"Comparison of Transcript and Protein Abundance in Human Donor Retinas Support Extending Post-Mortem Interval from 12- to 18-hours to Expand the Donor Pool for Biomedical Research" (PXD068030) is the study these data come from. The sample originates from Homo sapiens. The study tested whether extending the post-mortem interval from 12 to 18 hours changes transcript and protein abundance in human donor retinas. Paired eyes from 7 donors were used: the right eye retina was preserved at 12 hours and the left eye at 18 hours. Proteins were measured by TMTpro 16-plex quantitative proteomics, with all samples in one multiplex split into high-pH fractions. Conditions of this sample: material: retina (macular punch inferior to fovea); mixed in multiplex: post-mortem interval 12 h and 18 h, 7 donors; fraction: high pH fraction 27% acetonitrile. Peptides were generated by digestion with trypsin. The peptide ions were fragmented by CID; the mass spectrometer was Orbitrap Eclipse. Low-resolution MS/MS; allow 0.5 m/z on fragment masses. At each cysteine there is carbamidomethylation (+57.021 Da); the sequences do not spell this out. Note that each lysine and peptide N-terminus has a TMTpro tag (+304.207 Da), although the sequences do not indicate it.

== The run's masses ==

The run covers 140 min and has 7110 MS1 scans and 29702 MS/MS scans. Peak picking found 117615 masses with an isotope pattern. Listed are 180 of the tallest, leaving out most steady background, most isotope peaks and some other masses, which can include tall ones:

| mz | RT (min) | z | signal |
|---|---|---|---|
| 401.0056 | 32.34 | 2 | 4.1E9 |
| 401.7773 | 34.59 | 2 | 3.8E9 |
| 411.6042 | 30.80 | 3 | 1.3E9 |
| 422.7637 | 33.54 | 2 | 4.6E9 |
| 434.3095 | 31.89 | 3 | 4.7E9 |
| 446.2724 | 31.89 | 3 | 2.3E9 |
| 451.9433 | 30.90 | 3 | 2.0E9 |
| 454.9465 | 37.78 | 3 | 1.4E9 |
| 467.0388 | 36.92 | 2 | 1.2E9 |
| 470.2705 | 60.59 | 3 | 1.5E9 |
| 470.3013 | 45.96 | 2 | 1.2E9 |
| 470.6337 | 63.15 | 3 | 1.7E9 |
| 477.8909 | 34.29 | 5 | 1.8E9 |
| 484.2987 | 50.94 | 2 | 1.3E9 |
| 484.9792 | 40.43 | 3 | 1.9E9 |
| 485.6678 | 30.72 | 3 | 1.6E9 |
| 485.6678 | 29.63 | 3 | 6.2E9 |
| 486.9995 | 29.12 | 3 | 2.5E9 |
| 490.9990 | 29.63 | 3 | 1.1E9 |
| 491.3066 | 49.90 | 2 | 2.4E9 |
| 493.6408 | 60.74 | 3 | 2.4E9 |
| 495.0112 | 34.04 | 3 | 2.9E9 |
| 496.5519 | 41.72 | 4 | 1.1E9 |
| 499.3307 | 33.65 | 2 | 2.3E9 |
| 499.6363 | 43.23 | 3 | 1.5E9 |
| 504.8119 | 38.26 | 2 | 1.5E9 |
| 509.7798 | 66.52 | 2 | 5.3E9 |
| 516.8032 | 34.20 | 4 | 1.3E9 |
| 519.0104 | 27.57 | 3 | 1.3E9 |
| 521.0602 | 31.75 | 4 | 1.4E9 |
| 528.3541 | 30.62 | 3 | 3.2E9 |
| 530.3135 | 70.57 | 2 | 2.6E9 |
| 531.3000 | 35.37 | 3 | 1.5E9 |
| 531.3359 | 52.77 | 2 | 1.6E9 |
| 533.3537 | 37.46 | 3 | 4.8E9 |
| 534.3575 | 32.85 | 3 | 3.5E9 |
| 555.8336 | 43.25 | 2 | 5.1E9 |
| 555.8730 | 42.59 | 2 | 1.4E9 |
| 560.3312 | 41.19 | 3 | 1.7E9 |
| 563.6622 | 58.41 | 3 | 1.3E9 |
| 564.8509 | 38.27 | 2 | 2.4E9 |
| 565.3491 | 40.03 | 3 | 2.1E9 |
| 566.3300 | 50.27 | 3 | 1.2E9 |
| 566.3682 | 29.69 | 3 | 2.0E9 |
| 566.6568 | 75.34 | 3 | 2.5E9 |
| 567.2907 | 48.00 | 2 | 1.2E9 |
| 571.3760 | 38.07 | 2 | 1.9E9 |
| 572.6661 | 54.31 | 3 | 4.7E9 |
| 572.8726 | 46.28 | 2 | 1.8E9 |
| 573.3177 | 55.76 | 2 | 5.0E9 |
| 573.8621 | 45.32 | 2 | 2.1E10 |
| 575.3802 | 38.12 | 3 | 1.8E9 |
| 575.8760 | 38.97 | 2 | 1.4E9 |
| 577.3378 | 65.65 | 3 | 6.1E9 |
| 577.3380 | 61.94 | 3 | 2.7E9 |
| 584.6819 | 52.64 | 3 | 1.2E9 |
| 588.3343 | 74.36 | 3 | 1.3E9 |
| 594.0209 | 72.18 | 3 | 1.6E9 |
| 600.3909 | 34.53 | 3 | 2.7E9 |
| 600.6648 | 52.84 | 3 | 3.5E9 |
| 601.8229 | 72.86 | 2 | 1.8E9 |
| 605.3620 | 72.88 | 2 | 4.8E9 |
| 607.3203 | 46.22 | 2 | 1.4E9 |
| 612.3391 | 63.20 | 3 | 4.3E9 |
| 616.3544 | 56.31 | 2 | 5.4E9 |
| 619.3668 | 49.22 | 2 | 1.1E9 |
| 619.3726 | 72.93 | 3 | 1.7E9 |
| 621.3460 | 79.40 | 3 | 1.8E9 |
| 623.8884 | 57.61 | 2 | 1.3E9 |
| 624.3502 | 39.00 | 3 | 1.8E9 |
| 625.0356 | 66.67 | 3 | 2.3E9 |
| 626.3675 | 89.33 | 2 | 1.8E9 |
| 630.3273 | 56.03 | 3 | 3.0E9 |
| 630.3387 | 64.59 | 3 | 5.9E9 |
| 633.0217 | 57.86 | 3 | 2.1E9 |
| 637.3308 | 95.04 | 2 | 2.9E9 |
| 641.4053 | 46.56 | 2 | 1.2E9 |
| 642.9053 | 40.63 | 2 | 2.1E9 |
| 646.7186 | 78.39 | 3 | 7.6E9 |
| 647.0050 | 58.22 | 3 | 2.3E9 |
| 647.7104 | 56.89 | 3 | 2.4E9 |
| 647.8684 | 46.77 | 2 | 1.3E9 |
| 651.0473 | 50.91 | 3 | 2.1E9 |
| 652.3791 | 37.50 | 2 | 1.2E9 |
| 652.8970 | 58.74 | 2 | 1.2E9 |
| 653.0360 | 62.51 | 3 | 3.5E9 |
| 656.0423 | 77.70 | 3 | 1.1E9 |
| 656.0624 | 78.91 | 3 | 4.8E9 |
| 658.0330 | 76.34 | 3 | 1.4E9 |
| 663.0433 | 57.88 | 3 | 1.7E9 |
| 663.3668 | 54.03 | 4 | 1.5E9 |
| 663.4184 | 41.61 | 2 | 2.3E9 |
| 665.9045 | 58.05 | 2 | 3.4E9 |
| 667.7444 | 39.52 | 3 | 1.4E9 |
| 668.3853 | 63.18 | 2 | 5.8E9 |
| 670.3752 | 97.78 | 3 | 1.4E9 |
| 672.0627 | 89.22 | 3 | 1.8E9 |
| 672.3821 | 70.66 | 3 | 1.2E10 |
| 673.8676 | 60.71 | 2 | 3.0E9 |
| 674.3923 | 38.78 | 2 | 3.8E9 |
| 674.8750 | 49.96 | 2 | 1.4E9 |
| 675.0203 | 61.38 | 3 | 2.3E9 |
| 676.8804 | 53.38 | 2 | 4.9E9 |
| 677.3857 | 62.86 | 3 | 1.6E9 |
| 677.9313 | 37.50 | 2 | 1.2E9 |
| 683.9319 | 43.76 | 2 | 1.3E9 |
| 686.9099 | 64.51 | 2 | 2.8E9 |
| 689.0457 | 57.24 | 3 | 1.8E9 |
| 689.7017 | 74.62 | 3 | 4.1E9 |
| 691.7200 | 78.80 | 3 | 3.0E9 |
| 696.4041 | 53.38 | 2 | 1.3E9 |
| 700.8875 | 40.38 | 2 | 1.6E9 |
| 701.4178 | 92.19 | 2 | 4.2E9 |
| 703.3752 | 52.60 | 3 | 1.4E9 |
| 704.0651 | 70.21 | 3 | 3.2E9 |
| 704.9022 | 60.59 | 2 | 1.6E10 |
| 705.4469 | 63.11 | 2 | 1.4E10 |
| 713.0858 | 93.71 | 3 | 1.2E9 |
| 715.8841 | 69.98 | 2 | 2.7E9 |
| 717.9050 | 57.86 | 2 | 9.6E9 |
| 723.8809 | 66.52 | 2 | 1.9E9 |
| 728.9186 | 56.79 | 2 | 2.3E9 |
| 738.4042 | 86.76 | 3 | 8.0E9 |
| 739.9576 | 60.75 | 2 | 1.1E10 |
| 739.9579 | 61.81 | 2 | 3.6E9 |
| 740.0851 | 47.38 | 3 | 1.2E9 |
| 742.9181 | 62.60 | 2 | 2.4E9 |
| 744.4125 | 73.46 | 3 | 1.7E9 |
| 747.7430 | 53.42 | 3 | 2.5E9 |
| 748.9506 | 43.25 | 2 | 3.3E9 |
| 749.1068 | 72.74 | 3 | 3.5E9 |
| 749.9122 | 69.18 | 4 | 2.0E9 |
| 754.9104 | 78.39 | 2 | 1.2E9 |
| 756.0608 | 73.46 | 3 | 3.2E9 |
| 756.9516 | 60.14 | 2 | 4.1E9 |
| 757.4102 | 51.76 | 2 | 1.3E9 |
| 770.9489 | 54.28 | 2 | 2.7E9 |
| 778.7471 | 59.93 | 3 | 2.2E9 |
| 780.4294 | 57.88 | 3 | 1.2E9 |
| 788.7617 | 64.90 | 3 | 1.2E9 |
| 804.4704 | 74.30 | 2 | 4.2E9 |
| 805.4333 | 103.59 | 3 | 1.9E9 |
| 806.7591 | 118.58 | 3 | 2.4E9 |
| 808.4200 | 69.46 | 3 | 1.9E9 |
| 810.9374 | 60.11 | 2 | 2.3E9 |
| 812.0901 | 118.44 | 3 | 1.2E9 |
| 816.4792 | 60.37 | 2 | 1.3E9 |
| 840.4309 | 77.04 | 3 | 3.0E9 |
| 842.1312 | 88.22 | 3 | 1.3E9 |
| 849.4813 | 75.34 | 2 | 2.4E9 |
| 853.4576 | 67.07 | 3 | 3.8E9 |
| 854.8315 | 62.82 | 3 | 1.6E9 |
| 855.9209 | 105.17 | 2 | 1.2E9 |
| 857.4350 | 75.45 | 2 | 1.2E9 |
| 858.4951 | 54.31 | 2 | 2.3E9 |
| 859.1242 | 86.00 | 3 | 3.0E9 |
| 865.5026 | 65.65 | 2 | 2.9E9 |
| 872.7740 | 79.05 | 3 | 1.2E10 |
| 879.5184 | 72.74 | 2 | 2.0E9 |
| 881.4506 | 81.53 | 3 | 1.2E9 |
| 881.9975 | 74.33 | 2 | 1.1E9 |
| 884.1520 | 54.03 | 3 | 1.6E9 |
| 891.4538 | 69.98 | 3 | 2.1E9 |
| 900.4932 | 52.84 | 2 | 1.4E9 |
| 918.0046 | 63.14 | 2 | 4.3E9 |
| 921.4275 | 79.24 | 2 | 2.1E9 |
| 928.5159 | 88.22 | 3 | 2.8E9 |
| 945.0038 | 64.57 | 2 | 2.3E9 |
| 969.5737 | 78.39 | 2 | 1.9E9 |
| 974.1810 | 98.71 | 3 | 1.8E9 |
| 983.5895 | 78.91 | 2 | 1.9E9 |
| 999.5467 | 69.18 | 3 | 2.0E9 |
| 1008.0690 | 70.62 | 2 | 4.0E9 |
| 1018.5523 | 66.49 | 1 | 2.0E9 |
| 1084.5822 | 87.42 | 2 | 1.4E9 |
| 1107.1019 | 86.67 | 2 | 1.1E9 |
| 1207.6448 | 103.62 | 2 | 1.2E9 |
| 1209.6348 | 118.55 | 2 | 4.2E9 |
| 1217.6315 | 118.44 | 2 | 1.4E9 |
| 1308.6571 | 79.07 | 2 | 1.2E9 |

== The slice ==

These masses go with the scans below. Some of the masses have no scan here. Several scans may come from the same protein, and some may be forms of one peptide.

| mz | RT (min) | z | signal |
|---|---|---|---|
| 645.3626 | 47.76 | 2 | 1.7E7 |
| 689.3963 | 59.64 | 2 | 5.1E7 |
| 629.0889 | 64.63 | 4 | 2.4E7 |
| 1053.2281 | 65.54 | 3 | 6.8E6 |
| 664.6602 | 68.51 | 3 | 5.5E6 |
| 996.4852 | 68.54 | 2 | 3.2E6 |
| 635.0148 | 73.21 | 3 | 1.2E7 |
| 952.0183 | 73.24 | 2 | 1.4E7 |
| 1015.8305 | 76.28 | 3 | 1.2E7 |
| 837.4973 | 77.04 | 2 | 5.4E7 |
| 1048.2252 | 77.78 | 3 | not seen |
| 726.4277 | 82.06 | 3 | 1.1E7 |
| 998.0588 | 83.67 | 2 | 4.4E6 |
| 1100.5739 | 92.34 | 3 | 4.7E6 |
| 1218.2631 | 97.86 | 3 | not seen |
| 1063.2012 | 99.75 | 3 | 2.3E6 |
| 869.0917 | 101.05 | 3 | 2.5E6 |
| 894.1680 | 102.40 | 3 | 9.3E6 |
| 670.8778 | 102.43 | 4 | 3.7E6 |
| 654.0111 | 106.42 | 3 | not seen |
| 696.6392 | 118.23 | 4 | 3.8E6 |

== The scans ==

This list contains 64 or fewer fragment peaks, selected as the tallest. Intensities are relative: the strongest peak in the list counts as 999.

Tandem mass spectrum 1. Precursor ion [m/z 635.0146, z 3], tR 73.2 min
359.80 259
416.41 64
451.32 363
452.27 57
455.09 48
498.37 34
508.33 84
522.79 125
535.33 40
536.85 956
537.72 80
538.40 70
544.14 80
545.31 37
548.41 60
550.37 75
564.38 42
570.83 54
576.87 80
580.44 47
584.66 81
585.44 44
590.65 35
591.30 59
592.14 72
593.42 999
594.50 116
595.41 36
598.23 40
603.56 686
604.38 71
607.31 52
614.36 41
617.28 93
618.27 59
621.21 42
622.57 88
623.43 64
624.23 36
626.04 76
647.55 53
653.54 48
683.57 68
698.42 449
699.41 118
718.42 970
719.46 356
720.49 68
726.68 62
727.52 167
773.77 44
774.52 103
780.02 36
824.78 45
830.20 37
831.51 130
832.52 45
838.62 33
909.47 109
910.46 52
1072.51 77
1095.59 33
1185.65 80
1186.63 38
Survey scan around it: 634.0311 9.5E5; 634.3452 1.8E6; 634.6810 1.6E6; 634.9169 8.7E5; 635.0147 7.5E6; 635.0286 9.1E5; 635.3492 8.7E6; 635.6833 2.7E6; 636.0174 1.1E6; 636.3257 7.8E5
Proposed peptides:
* ETYPNYLPLYVAR - high, 99%
From: Tripeptidyl-peptidase 2 (TPP2, P29144)
Peak identities:
359.80: y6++
416.41: y7++
508.33: y4
535.33: b2
536.85: b6++
593.42: b7++
603.56: y10++
698.42: b9++ or b3
718.42: y6
719.46: y6 iso1
780.02: b10++
831.51: y7
832.52: y7 iso1
909.47: b5
910.46: b5 iso1
1072.51: b6
1185.65: b7
1186.63: b7 iso1

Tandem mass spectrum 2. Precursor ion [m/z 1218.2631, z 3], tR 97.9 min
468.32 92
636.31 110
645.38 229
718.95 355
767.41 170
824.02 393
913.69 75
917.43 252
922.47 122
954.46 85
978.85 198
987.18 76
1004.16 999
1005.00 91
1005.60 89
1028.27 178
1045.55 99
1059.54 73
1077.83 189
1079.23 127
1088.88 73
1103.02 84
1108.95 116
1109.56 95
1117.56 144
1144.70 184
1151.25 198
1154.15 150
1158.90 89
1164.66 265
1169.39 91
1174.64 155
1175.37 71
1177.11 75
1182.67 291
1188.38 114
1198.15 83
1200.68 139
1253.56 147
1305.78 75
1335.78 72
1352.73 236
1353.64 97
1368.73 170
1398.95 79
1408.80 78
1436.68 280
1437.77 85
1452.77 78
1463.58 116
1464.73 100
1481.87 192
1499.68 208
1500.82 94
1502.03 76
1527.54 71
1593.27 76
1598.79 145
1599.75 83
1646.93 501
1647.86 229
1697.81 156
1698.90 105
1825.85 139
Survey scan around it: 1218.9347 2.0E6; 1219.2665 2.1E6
Proposed peptides:
* YPLEDHTEFPLPPDVVFFCQPEGCLSVR - high, 99%
From: MAP kinase-activating death domain protein (MADD, Q8WXG6)
Peak identities:
468.32: b1
645.38: b8++
718.95: b9++
767.41: b10++
824.02: b11++
917.43: y8
922.47: b5
978.85: b14++
1004.16: y17++
1028.27: b15++
1045.55: y9
1059.54: b6
1077.83: b16++
1108.95: y19++
1151.25: b17++
1182.67: y20++
1352.73: y11
1353.64: y11 iso1
1368.73: b20++
1436.68: b9
1437.77: b9 iso1
1481.87: b22++
1499.68: y12
1500.82: y12 iso1
1593.27: y27++
1598.79: y13
1599.75: y13 iso1
1646.93: b25++ or b11
1697.81: y14
1698.90: y14 iso1

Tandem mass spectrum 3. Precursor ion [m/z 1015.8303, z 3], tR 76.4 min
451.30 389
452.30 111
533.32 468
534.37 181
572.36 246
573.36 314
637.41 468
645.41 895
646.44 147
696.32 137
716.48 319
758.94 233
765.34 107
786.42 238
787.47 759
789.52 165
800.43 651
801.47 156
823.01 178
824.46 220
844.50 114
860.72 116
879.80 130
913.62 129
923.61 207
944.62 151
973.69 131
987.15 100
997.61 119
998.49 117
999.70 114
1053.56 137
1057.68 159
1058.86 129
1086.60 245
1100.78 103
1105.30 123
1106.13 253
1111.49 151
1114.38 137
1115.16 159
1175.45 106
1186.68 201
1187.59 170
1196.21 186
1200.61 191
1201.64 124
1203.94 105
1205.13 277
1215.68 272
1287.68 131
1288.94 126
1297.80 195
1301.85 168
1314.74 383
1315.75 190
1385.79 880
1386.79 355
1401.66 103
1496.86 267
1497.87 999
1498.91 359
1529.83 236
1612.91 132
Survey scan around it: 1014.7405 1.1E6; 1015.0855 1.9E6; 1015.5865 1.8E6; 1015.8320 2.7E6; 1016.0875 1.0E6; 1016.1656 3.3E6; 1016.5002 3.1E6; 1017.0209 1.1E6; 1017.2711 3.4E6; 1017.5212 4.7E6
Proposed peptides:
* FMIQGGDFSNQN(deam)GTGGESIYGEK - fairly high, 85%
From: Peptidyl-prolyl cis-trans isomerase D (PPID, Q08752)
Peak identities:
451.30: y1
637.41: y3
696.32: b3
758.94: y12++
765.34: b11++
800.43: y4
801.47: y4 iso1
823.01: y13++ or b12++
824.46: b4
879.80: y14++
913.62: y5
923.61: y15++
1053.56: b7
1111.49: y19++
1175.45: y20++
1186.68: y8
1187.59: y8 iso1
1196.21: b20-H2O++
1200.61: b8
1201.64: b8 iso1
1205.13: b20++
1287.68: b9
1297.80: y22++
1401.66: b10 or y11
1529.83: b11

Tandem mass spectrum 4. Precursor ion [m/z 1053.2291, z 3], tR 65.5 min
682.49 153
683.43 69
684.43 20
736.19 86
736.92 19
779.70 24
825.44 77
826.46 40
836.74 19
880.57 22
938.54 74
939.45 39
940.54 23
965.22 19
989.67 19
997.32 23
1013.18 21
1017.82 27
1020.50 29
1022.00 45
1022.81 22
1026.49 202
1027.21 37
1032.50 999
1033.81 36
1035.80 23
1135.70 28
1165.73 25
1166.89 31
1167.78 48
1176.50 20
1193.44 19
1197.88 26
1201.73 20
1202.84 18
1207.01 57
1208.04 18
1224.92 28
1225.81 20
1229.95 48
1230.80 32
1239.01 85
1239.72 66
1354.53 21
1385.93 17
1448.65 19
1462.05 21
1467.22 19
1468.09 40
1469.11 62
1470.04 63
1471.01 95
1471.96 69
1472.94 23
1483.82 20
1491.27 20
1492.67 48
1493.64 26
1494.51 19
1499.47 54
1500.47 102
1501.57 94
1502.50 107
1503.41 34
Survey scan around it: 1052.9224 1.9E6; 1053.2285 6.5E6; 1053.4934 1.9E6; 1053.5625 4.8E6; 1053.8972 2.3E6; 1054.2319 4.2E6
Proposed peptides:
* FEEDIINSM(ox)SNSPATSKPPVTLR - fairly high, 90%
From: Poly(rC)-binding protein 3 (PCBP3, P57721)
Peak identities:
682.49: y6
683.43: y6 iso1
736.19: y11++
779.70: y12++
825.44: b4
826.46: b4 iso1
938.54: b5
939.45: b5 iso1
997.32: y16++
1165.73: b7
1239.01: b17++
1471.01: y11
1471.96: y11 iso1

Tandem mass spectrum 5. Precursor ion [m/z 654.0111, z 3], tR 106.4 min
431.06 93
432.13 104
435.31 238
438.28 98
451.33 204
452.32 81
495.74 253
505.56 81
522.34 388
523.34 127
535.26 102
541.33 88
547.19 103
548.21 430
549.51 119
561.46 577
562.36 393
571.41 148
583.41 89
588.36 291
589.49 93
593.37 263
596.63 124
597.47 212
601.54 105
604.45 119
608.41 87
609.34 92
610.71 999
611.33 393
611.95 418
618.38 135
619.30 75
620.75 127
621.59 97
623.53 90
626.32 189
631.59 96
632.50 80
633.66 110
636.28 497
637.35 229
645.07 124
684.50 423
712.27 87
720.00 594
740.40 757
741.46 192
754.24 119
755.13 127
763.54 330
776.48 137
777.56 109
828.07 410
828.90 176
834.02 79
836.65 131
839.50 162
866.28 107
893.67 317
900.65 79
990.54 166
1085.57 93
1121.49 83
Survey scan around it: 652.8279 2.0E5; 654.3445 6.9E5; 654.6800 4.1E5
Proposed peptides:
* VEQDVDMVFASFIR - fairly high, 90%
From: Pyruvate kinase PKM (PKM, P14618)
Peak identities:
435.31: y3
522.34: y4
523.34: y4 iso1
561.46: b7++
593.37: y5
610.71: b8++
684.50: b9++
720.00: b10++
740.40: y6
741.46: y6 iso1
763.54: b11++
776.48: b4
828.07: b12-H2O++
839.50: y7
893.67: b13++
990.54: b6
1085.57: y9
1121.49: b7

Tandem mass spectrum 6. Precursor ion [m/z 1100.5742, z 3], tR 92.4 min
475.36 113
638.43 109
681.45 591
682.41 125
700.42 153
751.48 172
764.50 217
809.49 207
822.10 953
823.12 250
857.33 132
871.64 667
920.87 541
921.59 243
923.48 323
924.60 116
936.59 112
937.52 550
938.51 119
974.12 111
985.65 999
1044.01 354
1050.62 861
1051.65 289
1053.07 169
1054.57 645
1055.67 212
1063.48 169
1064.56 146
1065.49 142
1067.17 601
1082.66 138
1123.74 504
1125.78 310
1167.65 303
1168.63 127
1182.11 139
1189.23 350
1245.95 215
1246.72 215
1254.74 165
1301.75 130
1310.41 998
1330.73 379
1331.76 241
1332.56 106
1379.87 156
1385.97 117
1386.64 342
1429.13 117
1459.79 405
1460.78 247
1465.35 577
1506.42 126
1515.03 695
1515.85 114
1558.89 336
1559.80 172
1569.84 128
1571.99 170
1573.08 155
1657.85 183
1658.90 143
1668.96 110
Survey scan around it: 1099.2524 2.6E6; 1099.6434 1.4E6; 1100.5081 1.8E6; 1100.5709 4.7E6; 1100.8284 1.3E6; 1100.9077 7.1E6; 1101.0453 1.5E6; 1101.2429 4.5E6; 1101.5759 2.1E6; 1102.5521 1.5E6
Proposed peptides:
* AVYLGELPHDQDVVEYIMNQPNVVPR - high, 99%
From: UDP-glucose:glycoprotein glucosyltransferase 1 (UGGT1, Q9NYU2)
Peak identities:
475.36: b2
638.43: b3
681.45: y6
682.41: y6 iso1
700.42: b10++
751.48: b4
764.50: b11++
809.49: y7
822.10: b12++
871.64: b13++
920.87: b14++
923.48: y8
924.60: y8 iso1
937.52: b6
938.51: b6 iso1
985.65: b15++
1050.62: b7
1051.65: b7 iso1
1054.57: y9
1055.67: y9 iso1
1067.17: b16++
1123.74: b17++
1125.78: y19++
1167.65: y10
1168.63: y10 iso1
1182.11: y20++
1189.23: b18++
1310.41: b20++
1330.73: y11
1459.79: y12
1460.78: y12 iso1
1465.35: b23++
1515.03: b24++
1558.89: y13
1559.80: y13 iso1
1657.85: y14
1658.90: y14 iso1

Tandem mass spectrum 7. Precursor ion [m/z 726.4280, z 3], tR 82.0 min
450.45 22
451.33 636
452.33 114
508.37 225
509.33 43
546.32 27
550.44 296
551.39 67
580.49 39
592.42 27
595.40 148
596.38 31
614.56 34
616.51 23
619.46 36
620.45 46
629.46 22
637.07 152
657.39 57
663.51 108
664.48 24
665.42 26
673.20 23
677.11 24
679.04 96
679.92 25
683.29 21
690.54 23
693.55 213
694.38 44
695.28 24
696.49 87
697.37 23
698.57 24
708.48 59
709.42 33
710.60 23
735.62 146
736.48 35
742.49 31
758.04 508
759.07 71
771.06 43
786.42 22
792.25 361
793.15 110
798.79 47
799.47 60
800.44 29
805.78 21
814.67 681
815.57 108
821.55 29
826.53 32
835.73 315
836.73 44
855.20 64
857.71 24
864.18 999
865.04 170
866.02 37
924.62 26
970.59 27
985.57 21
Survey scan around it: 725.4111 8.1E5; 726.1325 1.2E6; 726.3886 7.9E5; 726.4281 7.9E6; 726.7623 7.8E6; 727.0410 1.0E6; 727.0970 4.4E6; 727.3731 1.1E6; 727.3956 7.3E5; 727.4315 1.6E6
Proposed peptides:
* QLPVDIQEEILSGK - high, 99%
From: DNA polymerase iota (POLI, Q9UNA4)
Peak identities:
451.33: y1
452.33: y1 iso1
508.37: y2
509.33: y2 iso1
546.32: b2
595.40: y3
596.38: y3 iso1
679.04: b9++
708.48: y4
709.42: y4 iso1
735.62: b10++
742.49: b4
792.25: b11++
821.55: y5
835.73: b12++
864.18: b13++
970.59: b6

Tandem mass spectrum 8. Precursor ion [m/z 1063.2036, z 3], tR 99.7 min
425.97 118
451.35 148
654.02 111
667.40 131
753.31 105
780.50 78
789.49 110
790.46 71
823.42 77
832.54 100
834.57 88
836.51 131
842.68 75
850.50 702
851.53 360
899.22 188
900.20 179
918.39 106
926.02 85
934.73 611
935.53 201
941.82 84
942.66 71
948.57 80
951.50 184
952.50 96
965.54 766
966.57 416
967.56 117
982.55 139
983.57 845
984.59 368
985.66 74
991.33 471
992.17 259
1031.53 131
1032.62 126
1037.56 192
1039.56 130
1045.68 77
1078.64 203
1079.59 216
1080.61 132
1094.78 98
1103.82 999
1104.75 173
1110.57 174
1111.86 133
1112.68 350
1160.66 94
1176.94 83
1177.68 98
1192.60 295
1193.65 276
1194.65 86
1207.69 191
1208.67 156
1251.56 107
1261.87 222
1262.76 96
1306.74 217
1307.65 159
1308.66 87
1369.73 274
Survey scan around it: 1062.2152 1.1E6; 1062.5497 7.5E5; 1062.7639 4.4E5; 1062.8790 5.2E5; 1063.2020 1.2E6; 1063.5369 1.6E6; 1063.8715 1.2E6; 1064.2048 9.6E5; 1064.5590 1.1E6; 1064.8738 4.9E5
Proposed peptides:
* MSNWQGAIDSCLEALELDPSNTK - high, 99%
From: Peptidyl-prolyl cis-trans isomerase D (PPID, Q08752)
Peak identities:
425.97: y5++
451.35: y1
823.42: b4
832.54: y5-H2O
834.57: b12++
850.50: y5
851.53: y5 iso1
899.22: b13++
934.73: b14++
951.50: b5
952.50: b5 iso1
965.54: y6
966.57: y6 iso1
991.33: b15++
1078.64: y7
1079.59: b7
1080.61: b7 iso1
1160.66: b18-H2O++
1192.60: b8
1193.65: b8 iso1
1207.69: y8
1208.67: y8 iso1
1261.87: b20++

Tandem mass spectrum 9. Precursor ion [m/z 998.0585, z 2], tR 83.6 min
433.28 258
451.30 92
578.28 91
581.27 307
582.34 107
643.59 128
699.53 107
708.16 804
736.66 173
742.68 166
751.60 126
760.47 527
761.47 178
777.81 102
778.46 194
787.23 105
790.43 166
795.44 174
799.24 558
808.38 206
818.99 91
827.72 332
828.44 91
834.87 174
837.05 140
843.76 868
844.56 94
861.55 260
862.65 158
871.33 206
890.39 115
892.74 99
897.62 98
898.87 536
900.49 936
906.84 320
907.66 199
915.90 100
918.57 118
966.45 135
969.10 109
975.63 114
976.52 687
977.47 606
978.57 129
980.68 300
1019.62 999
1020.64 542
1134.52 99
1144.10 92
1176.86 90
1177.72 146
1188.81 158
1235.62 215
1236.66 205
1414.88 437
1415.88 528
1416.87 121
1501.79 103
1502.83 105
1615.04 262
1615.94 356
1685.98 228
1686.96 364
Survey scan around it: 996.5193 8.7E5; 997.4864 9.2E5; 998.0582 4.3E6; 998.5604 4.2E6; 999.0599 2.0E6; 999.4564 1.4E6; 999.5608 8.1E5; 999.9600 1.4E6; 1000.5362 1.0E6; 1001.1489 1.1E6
Proposed peptides:
* QITITGTPANISLAQY - high, 99%
From: Poly(rC)-binding protein 3 (PCBP3, P57721)
Peak identities:
433.28: b1
581.27: y5
582.34: y5 iso1
760.47: b4
761.47: b4 iso1
790.43: y7-H2O
808.38: y7
861.55: b5
862.65: b5 iso1
900.49: b6-H2O
918.57: b6
976.52: y9
1019.62: b7
1020.64: b7 iso1
1134.52: y11
1235.62: y12
1236.66: y12 iso1
1414.88: b11
1501.79: b12
1502.83: b12 iso1
1615.04: b13
1685.98: b14

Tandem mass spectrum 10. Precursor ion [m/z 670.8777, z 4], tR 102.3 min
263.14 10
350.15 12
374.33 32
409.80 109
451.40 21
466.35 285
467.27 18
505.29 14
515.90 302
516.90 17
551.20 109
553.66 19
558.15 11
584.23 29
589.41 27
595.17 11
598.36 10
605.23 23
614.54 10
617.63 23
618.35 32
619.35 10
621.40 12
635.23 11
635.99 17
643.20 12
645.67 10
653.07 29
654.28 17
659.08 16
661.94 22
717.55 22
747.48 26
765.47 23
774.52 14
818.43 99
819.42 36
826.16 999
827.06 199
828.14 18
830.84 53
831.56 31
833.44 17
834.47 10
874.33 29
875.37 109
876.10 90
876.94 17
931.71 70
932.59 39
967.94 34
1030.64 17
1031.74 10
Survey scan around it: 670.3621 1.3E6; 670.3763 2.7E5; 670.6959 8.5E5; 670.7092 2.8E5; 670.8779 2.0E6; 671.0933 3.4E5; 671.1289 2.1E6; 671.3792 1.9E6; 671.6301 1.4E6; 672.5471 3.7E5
Proposed peptides:
* EALEALVPVTIEVEVPFDLHR - fairly high, 90%
From: Vigilin (HDLBP, Q00341)
Peak identities:
409.80: b5++
466.35: b6++
515.90: b7++
551.20: y14+++
584.23: y15+++
618.35: b3
619.35: b3 iso1
747.48: b4
818.43: b5
819.42: b5 iso1
826.16: y14++
875.37: y15++
931.71: b6
932.59: b6 iso1
967.94: y17++

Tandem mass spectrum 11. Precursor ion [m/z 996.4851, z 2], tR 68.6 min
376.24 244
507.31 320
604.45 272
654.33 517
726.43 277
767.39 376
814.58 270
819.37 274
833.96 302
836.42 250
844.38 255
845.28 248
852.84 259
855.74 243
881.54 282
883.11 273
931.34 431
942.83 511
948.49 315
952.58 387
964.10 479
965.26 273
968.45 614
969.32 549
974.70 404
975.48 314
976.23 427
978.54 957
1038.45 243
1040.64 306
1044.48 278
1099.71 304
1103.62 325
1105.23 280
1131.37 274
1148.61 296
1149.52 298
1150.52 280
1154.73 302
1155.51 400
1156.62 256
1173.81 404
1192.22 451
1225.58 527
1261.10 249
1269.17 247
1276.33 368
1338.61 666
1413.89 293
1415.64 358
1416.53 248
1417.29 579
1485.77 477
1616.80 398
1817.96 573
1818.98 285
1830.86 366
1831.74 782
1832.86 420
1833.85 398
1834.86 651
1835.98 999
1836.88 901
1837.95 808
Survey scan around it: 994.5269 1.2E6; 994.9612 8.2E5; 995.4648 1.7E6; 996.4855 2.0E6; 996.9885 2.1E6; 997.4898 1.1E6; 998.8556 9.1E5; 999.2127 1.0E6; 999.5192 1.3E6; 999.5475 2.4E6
Proposed peptides:
* AMFINYEQVNMGDR - high, 99%
From: Leucine carboxyl methyltransferase 1 (LCMT1, Q9UIC8)
Peak identities:
376.24: b1
507.31: b2
604.45: y10-H2O++
654.33: b3
767.39: b4
819.37: y7
881.54: b5
948.49: y8
1044.48: b6
1173.81: b7
1225.58: y10
1338.61: y11
1485.77: y12
1616.80: y13
1817.96: b13
1818.98: b13 iso1

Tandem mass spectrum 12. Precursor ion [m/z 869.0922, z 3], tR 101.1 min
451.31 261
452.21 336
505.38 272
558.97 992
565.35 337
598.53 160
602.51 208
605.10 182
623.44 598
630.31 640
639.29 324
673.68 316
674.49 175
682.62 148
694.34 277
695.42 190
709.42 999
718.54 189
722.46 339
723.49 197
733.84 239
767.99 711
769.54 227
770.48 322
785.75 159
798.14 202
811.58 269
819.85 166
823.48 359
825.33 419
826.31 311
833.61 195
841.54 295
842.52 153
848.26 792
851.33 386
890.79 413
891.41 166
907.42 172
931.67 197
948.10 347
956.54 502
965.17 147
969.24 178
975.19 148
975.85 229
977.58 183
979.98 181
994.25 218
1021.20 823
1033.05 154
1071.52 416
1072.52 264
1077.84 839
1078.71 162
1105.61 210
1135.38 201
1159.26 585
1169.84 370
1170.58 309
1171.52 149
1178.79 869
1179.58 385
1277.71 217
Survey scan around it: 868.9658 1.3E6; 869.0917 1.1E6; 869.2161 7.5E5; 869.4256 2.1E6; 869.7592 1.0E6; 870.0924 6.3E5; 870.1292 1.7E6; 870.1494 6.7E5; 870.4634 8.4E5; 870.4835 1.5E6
Proposed peptides:
* LLSN(deam)GWETASAVDMMELYNR - medium, 80%
From: Leucine carboxyl methyltransferase 1 (LCMT1, Q9UIC8), if the peptide is right
Peak identities:
452.21: y3
565.35: y4
694.34: y5
709.42: b11-H2O++
718.54: b11++
767.99: b12++
825.33: y6
890.79: b14++
956.54: y7 or b15++
1021.20: b16++
1071.52: y8
1072.52: y8 iso1
1077.84: b17++
1105.61: b7
1159.26: b18++
1170.58: y9
1171.52: y9 iso1
1277.71: b9

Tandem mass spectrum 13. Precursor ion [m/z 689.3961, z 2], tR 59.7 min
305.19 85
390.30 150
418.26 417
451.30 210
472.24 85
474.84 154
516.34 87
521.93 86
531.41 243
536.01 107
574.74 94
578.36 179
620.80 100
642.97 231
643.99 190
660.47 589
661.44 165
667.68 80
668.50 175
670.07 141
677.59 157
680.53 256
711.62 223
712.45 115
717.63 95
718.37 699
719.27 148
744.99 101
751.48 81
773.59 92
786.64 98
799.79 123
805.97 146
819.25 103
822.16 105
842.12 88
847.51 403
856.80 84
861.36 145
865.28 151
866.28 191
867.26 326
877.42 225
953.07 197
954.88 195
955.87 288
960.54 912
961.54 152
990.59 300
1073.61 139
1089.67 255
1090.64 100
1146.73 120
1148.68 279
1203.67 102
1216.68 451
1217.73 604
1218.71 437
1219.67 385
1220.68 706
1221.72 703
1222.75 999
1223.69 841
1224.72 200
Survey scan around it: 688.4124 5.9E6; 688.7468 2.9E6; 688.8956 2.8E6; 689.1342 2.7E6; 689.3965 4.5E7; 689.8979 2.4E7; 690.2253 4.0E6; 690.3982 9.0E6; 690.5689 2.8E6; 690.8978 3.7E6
Proposed peptides:
* LLEGCLVGGR - high, 99%
From: NADH dehydrogenase [ubiquinone] flavoprotein 1, mitochondrial (NDUFV1, P49821)
Peak identities:
390.30: a1
418.26: b1
531.41: b2
660.47: b3
680.53: precursor-H2O++
718.37: y7
719.27: y7 iso1
847.51: y8
877.42: b5
960.54: y9
961.54: y9 iso1
990.59: b6
1089.67: b7
1090.64: b7 iso1
1146.73: b8
1203.67: b9

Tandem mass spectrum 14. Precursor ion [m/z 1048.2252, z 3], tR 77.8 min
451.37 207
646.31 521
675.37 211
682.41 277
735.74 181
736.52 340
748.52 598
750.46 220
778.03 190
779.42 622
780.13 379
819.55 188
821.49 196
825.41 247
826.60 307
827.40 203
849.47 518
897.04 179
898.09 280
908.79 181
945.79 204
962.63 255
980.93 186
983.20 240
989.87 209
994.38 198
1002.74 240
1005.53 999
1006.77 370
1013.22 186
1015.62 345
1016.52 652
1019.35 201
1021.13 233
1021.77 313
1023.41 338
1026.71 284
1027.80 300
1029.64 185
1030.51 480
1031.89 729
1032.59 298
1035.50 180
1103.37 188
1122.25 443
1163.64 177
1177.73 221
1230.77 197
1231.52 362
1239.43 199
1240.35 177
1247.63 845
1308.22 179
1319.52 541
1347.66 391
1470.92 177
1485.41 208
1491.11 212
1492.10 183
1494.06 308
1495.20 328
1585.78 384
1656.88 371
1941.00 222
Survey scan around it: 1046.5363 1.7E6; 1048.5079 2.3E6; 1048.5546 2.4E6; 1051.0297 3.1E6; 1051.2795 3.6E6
Compared with scan 4, the neutral mass is about 15.01 Da lighter. The peaks in common include that scan's b4, y6, y11 and y12++. Shifted by that mass, divided by the ion's charge: that scan's b17++ to 1231.52, y16++ to 989.87.
Proposed peptides:
* FEEDIINSMSN(deam)SPATSKPPVTLR - low, 60%
* FEEDIIN(deam)SMSNSPATSKPPVTLR - very low, 10%
From: Poly(rC)-binding protein 3 (PCBP3, P57721), if the peptide is right
Peak identities (first sequence):
682.41: y6
779.42: y12++
825.41: b4
898.09: y22+++
945.79: y15++
962.63: b15-H2O++
989.87: y16++
1103.37: y18++
1231.52: b17++
1470.92: y11
1585.78: b11

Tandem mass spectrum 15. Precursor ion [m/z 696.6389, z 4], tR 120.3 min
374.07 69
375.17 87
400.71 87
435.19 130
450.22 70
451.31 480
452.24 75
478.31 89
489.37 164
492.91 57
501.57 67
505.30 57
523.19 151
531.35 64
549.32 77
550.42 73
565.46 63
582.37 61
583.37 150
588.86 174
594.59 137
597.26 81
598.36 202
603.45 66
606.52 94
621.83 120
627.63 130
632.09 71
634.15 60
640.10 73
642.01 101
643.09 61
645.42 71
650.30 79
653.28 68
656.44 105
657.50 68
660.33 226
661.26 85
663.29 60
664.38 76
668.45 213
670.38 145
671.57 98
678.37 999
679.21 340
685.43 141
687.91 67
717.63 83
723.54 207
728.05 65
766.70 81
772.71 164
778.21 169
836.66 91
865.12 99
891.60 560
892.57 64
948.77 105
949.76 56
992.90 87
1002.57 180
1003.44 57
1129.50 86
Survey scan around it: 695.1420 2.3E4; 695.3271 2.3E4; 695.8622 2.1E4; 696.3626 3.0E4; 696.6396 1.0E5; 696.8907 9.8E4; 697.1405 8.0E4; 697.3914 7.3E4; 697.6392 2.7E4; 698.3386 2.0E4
Proposed peptides:
* LAPITSDPTEATAVGAVEASFK - high, 99%
From: Pyruvate kinase PKM (PKM, P14618)
Peak identities:
451.31: y1
452.24: y1 iso1
489.37: b2
598.36: y2
606.52: y9++
642.01: y10++
685.43: y3
728.05: y12++
836.66: b14++
865.12: b15++
891.60: y15++
992.90: y17++
1002.57: b7
1003.44: b7 iso1

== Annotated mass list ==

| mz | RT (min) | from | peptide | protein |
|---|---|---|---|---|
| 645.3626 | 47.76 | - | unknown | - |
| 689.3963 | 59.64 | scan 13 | LLEGCLVGGR | NDUFV1 |
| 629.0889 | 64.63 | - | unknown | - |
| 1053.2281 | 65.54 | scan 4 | FEEDIINSM(ox)SNSPATSKPPVTLR | PCBP3 |
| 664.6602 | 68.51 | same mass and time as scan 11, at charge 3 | AMFINYEQVNMGDR | LCMT1 |
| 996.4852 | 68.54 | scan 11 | AMFINYEQVNMGDR | LCMT1 |
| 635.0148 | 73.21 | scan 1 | ETYPNYLPLYVAR | TPP2 |
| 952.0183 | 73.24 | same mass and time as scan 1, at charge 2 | ETYPNYLPLYVAR | TPP2 |
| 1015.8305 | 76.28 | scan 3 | FMIQGGDFSNQN(deam)GTGGESIYGEK | PPID |
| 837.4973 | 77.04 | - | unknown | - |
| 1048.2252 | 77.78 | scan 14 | FEEDIINSMSN(deam)SPATSKPPVTLR (uncertain) | PCBP3, if the peptide is right |
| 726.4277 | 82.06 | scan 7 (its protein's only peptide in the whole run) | QLPVDIQEEILSGK | POLI (rests on one peptide) |
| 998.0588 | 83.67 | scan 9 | QITITGTPANISLAQY | PCBP3 |
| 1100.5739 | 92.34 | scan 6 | AVYLGELPHDQDVVEYIMNQPNVVPR | UGGT1 |
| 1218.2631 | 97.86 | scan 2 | YPLEDHTEFPLPPDVVFFCQPEGCLSVR | MADD |
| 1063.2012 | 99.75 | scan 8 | MSNWQGAIDSCLEALELDPSNTK | PPID |
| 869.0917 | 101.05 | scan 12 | LLSN(deam)GWETASAVDMMELYNR (uncertain) | LCMT1, if the peptide is right |
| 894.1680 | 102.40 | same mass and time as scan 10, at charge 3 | EALEALVPVTIEVEVPFDLHR | HDLBP |
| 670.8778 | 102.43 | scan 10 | EALEALVPVTIEVEVPFDLHR | HDLBP |
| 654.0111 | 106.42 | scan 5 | VEQDVDMVFASFIR | PKM |
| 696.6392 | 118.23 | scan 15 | LAPITSDPTEATAVGAVEASFK | PKM |

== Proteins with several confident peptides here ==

- Scans 3 and 8: 2 peptides of Peptidyl-prolyl cis-trans isomerase D (PPID, Q08752). These scans cover residues 80-102 and 286-308 of its 370 residues.
- Scans 4 and 9: 2 peptides of Poly(rC)-binding protein 3 (PCBP3, P57721). These scans cover residues 111-133 and 340-355 of its 371 residues. Scan 14 may belong here too.
- Scans 5 and 15: 2 peptides of Pyruvate kinase PKM (PKM, P14618). These scans cover residues 233-246 and 401-422 of its 531 residues.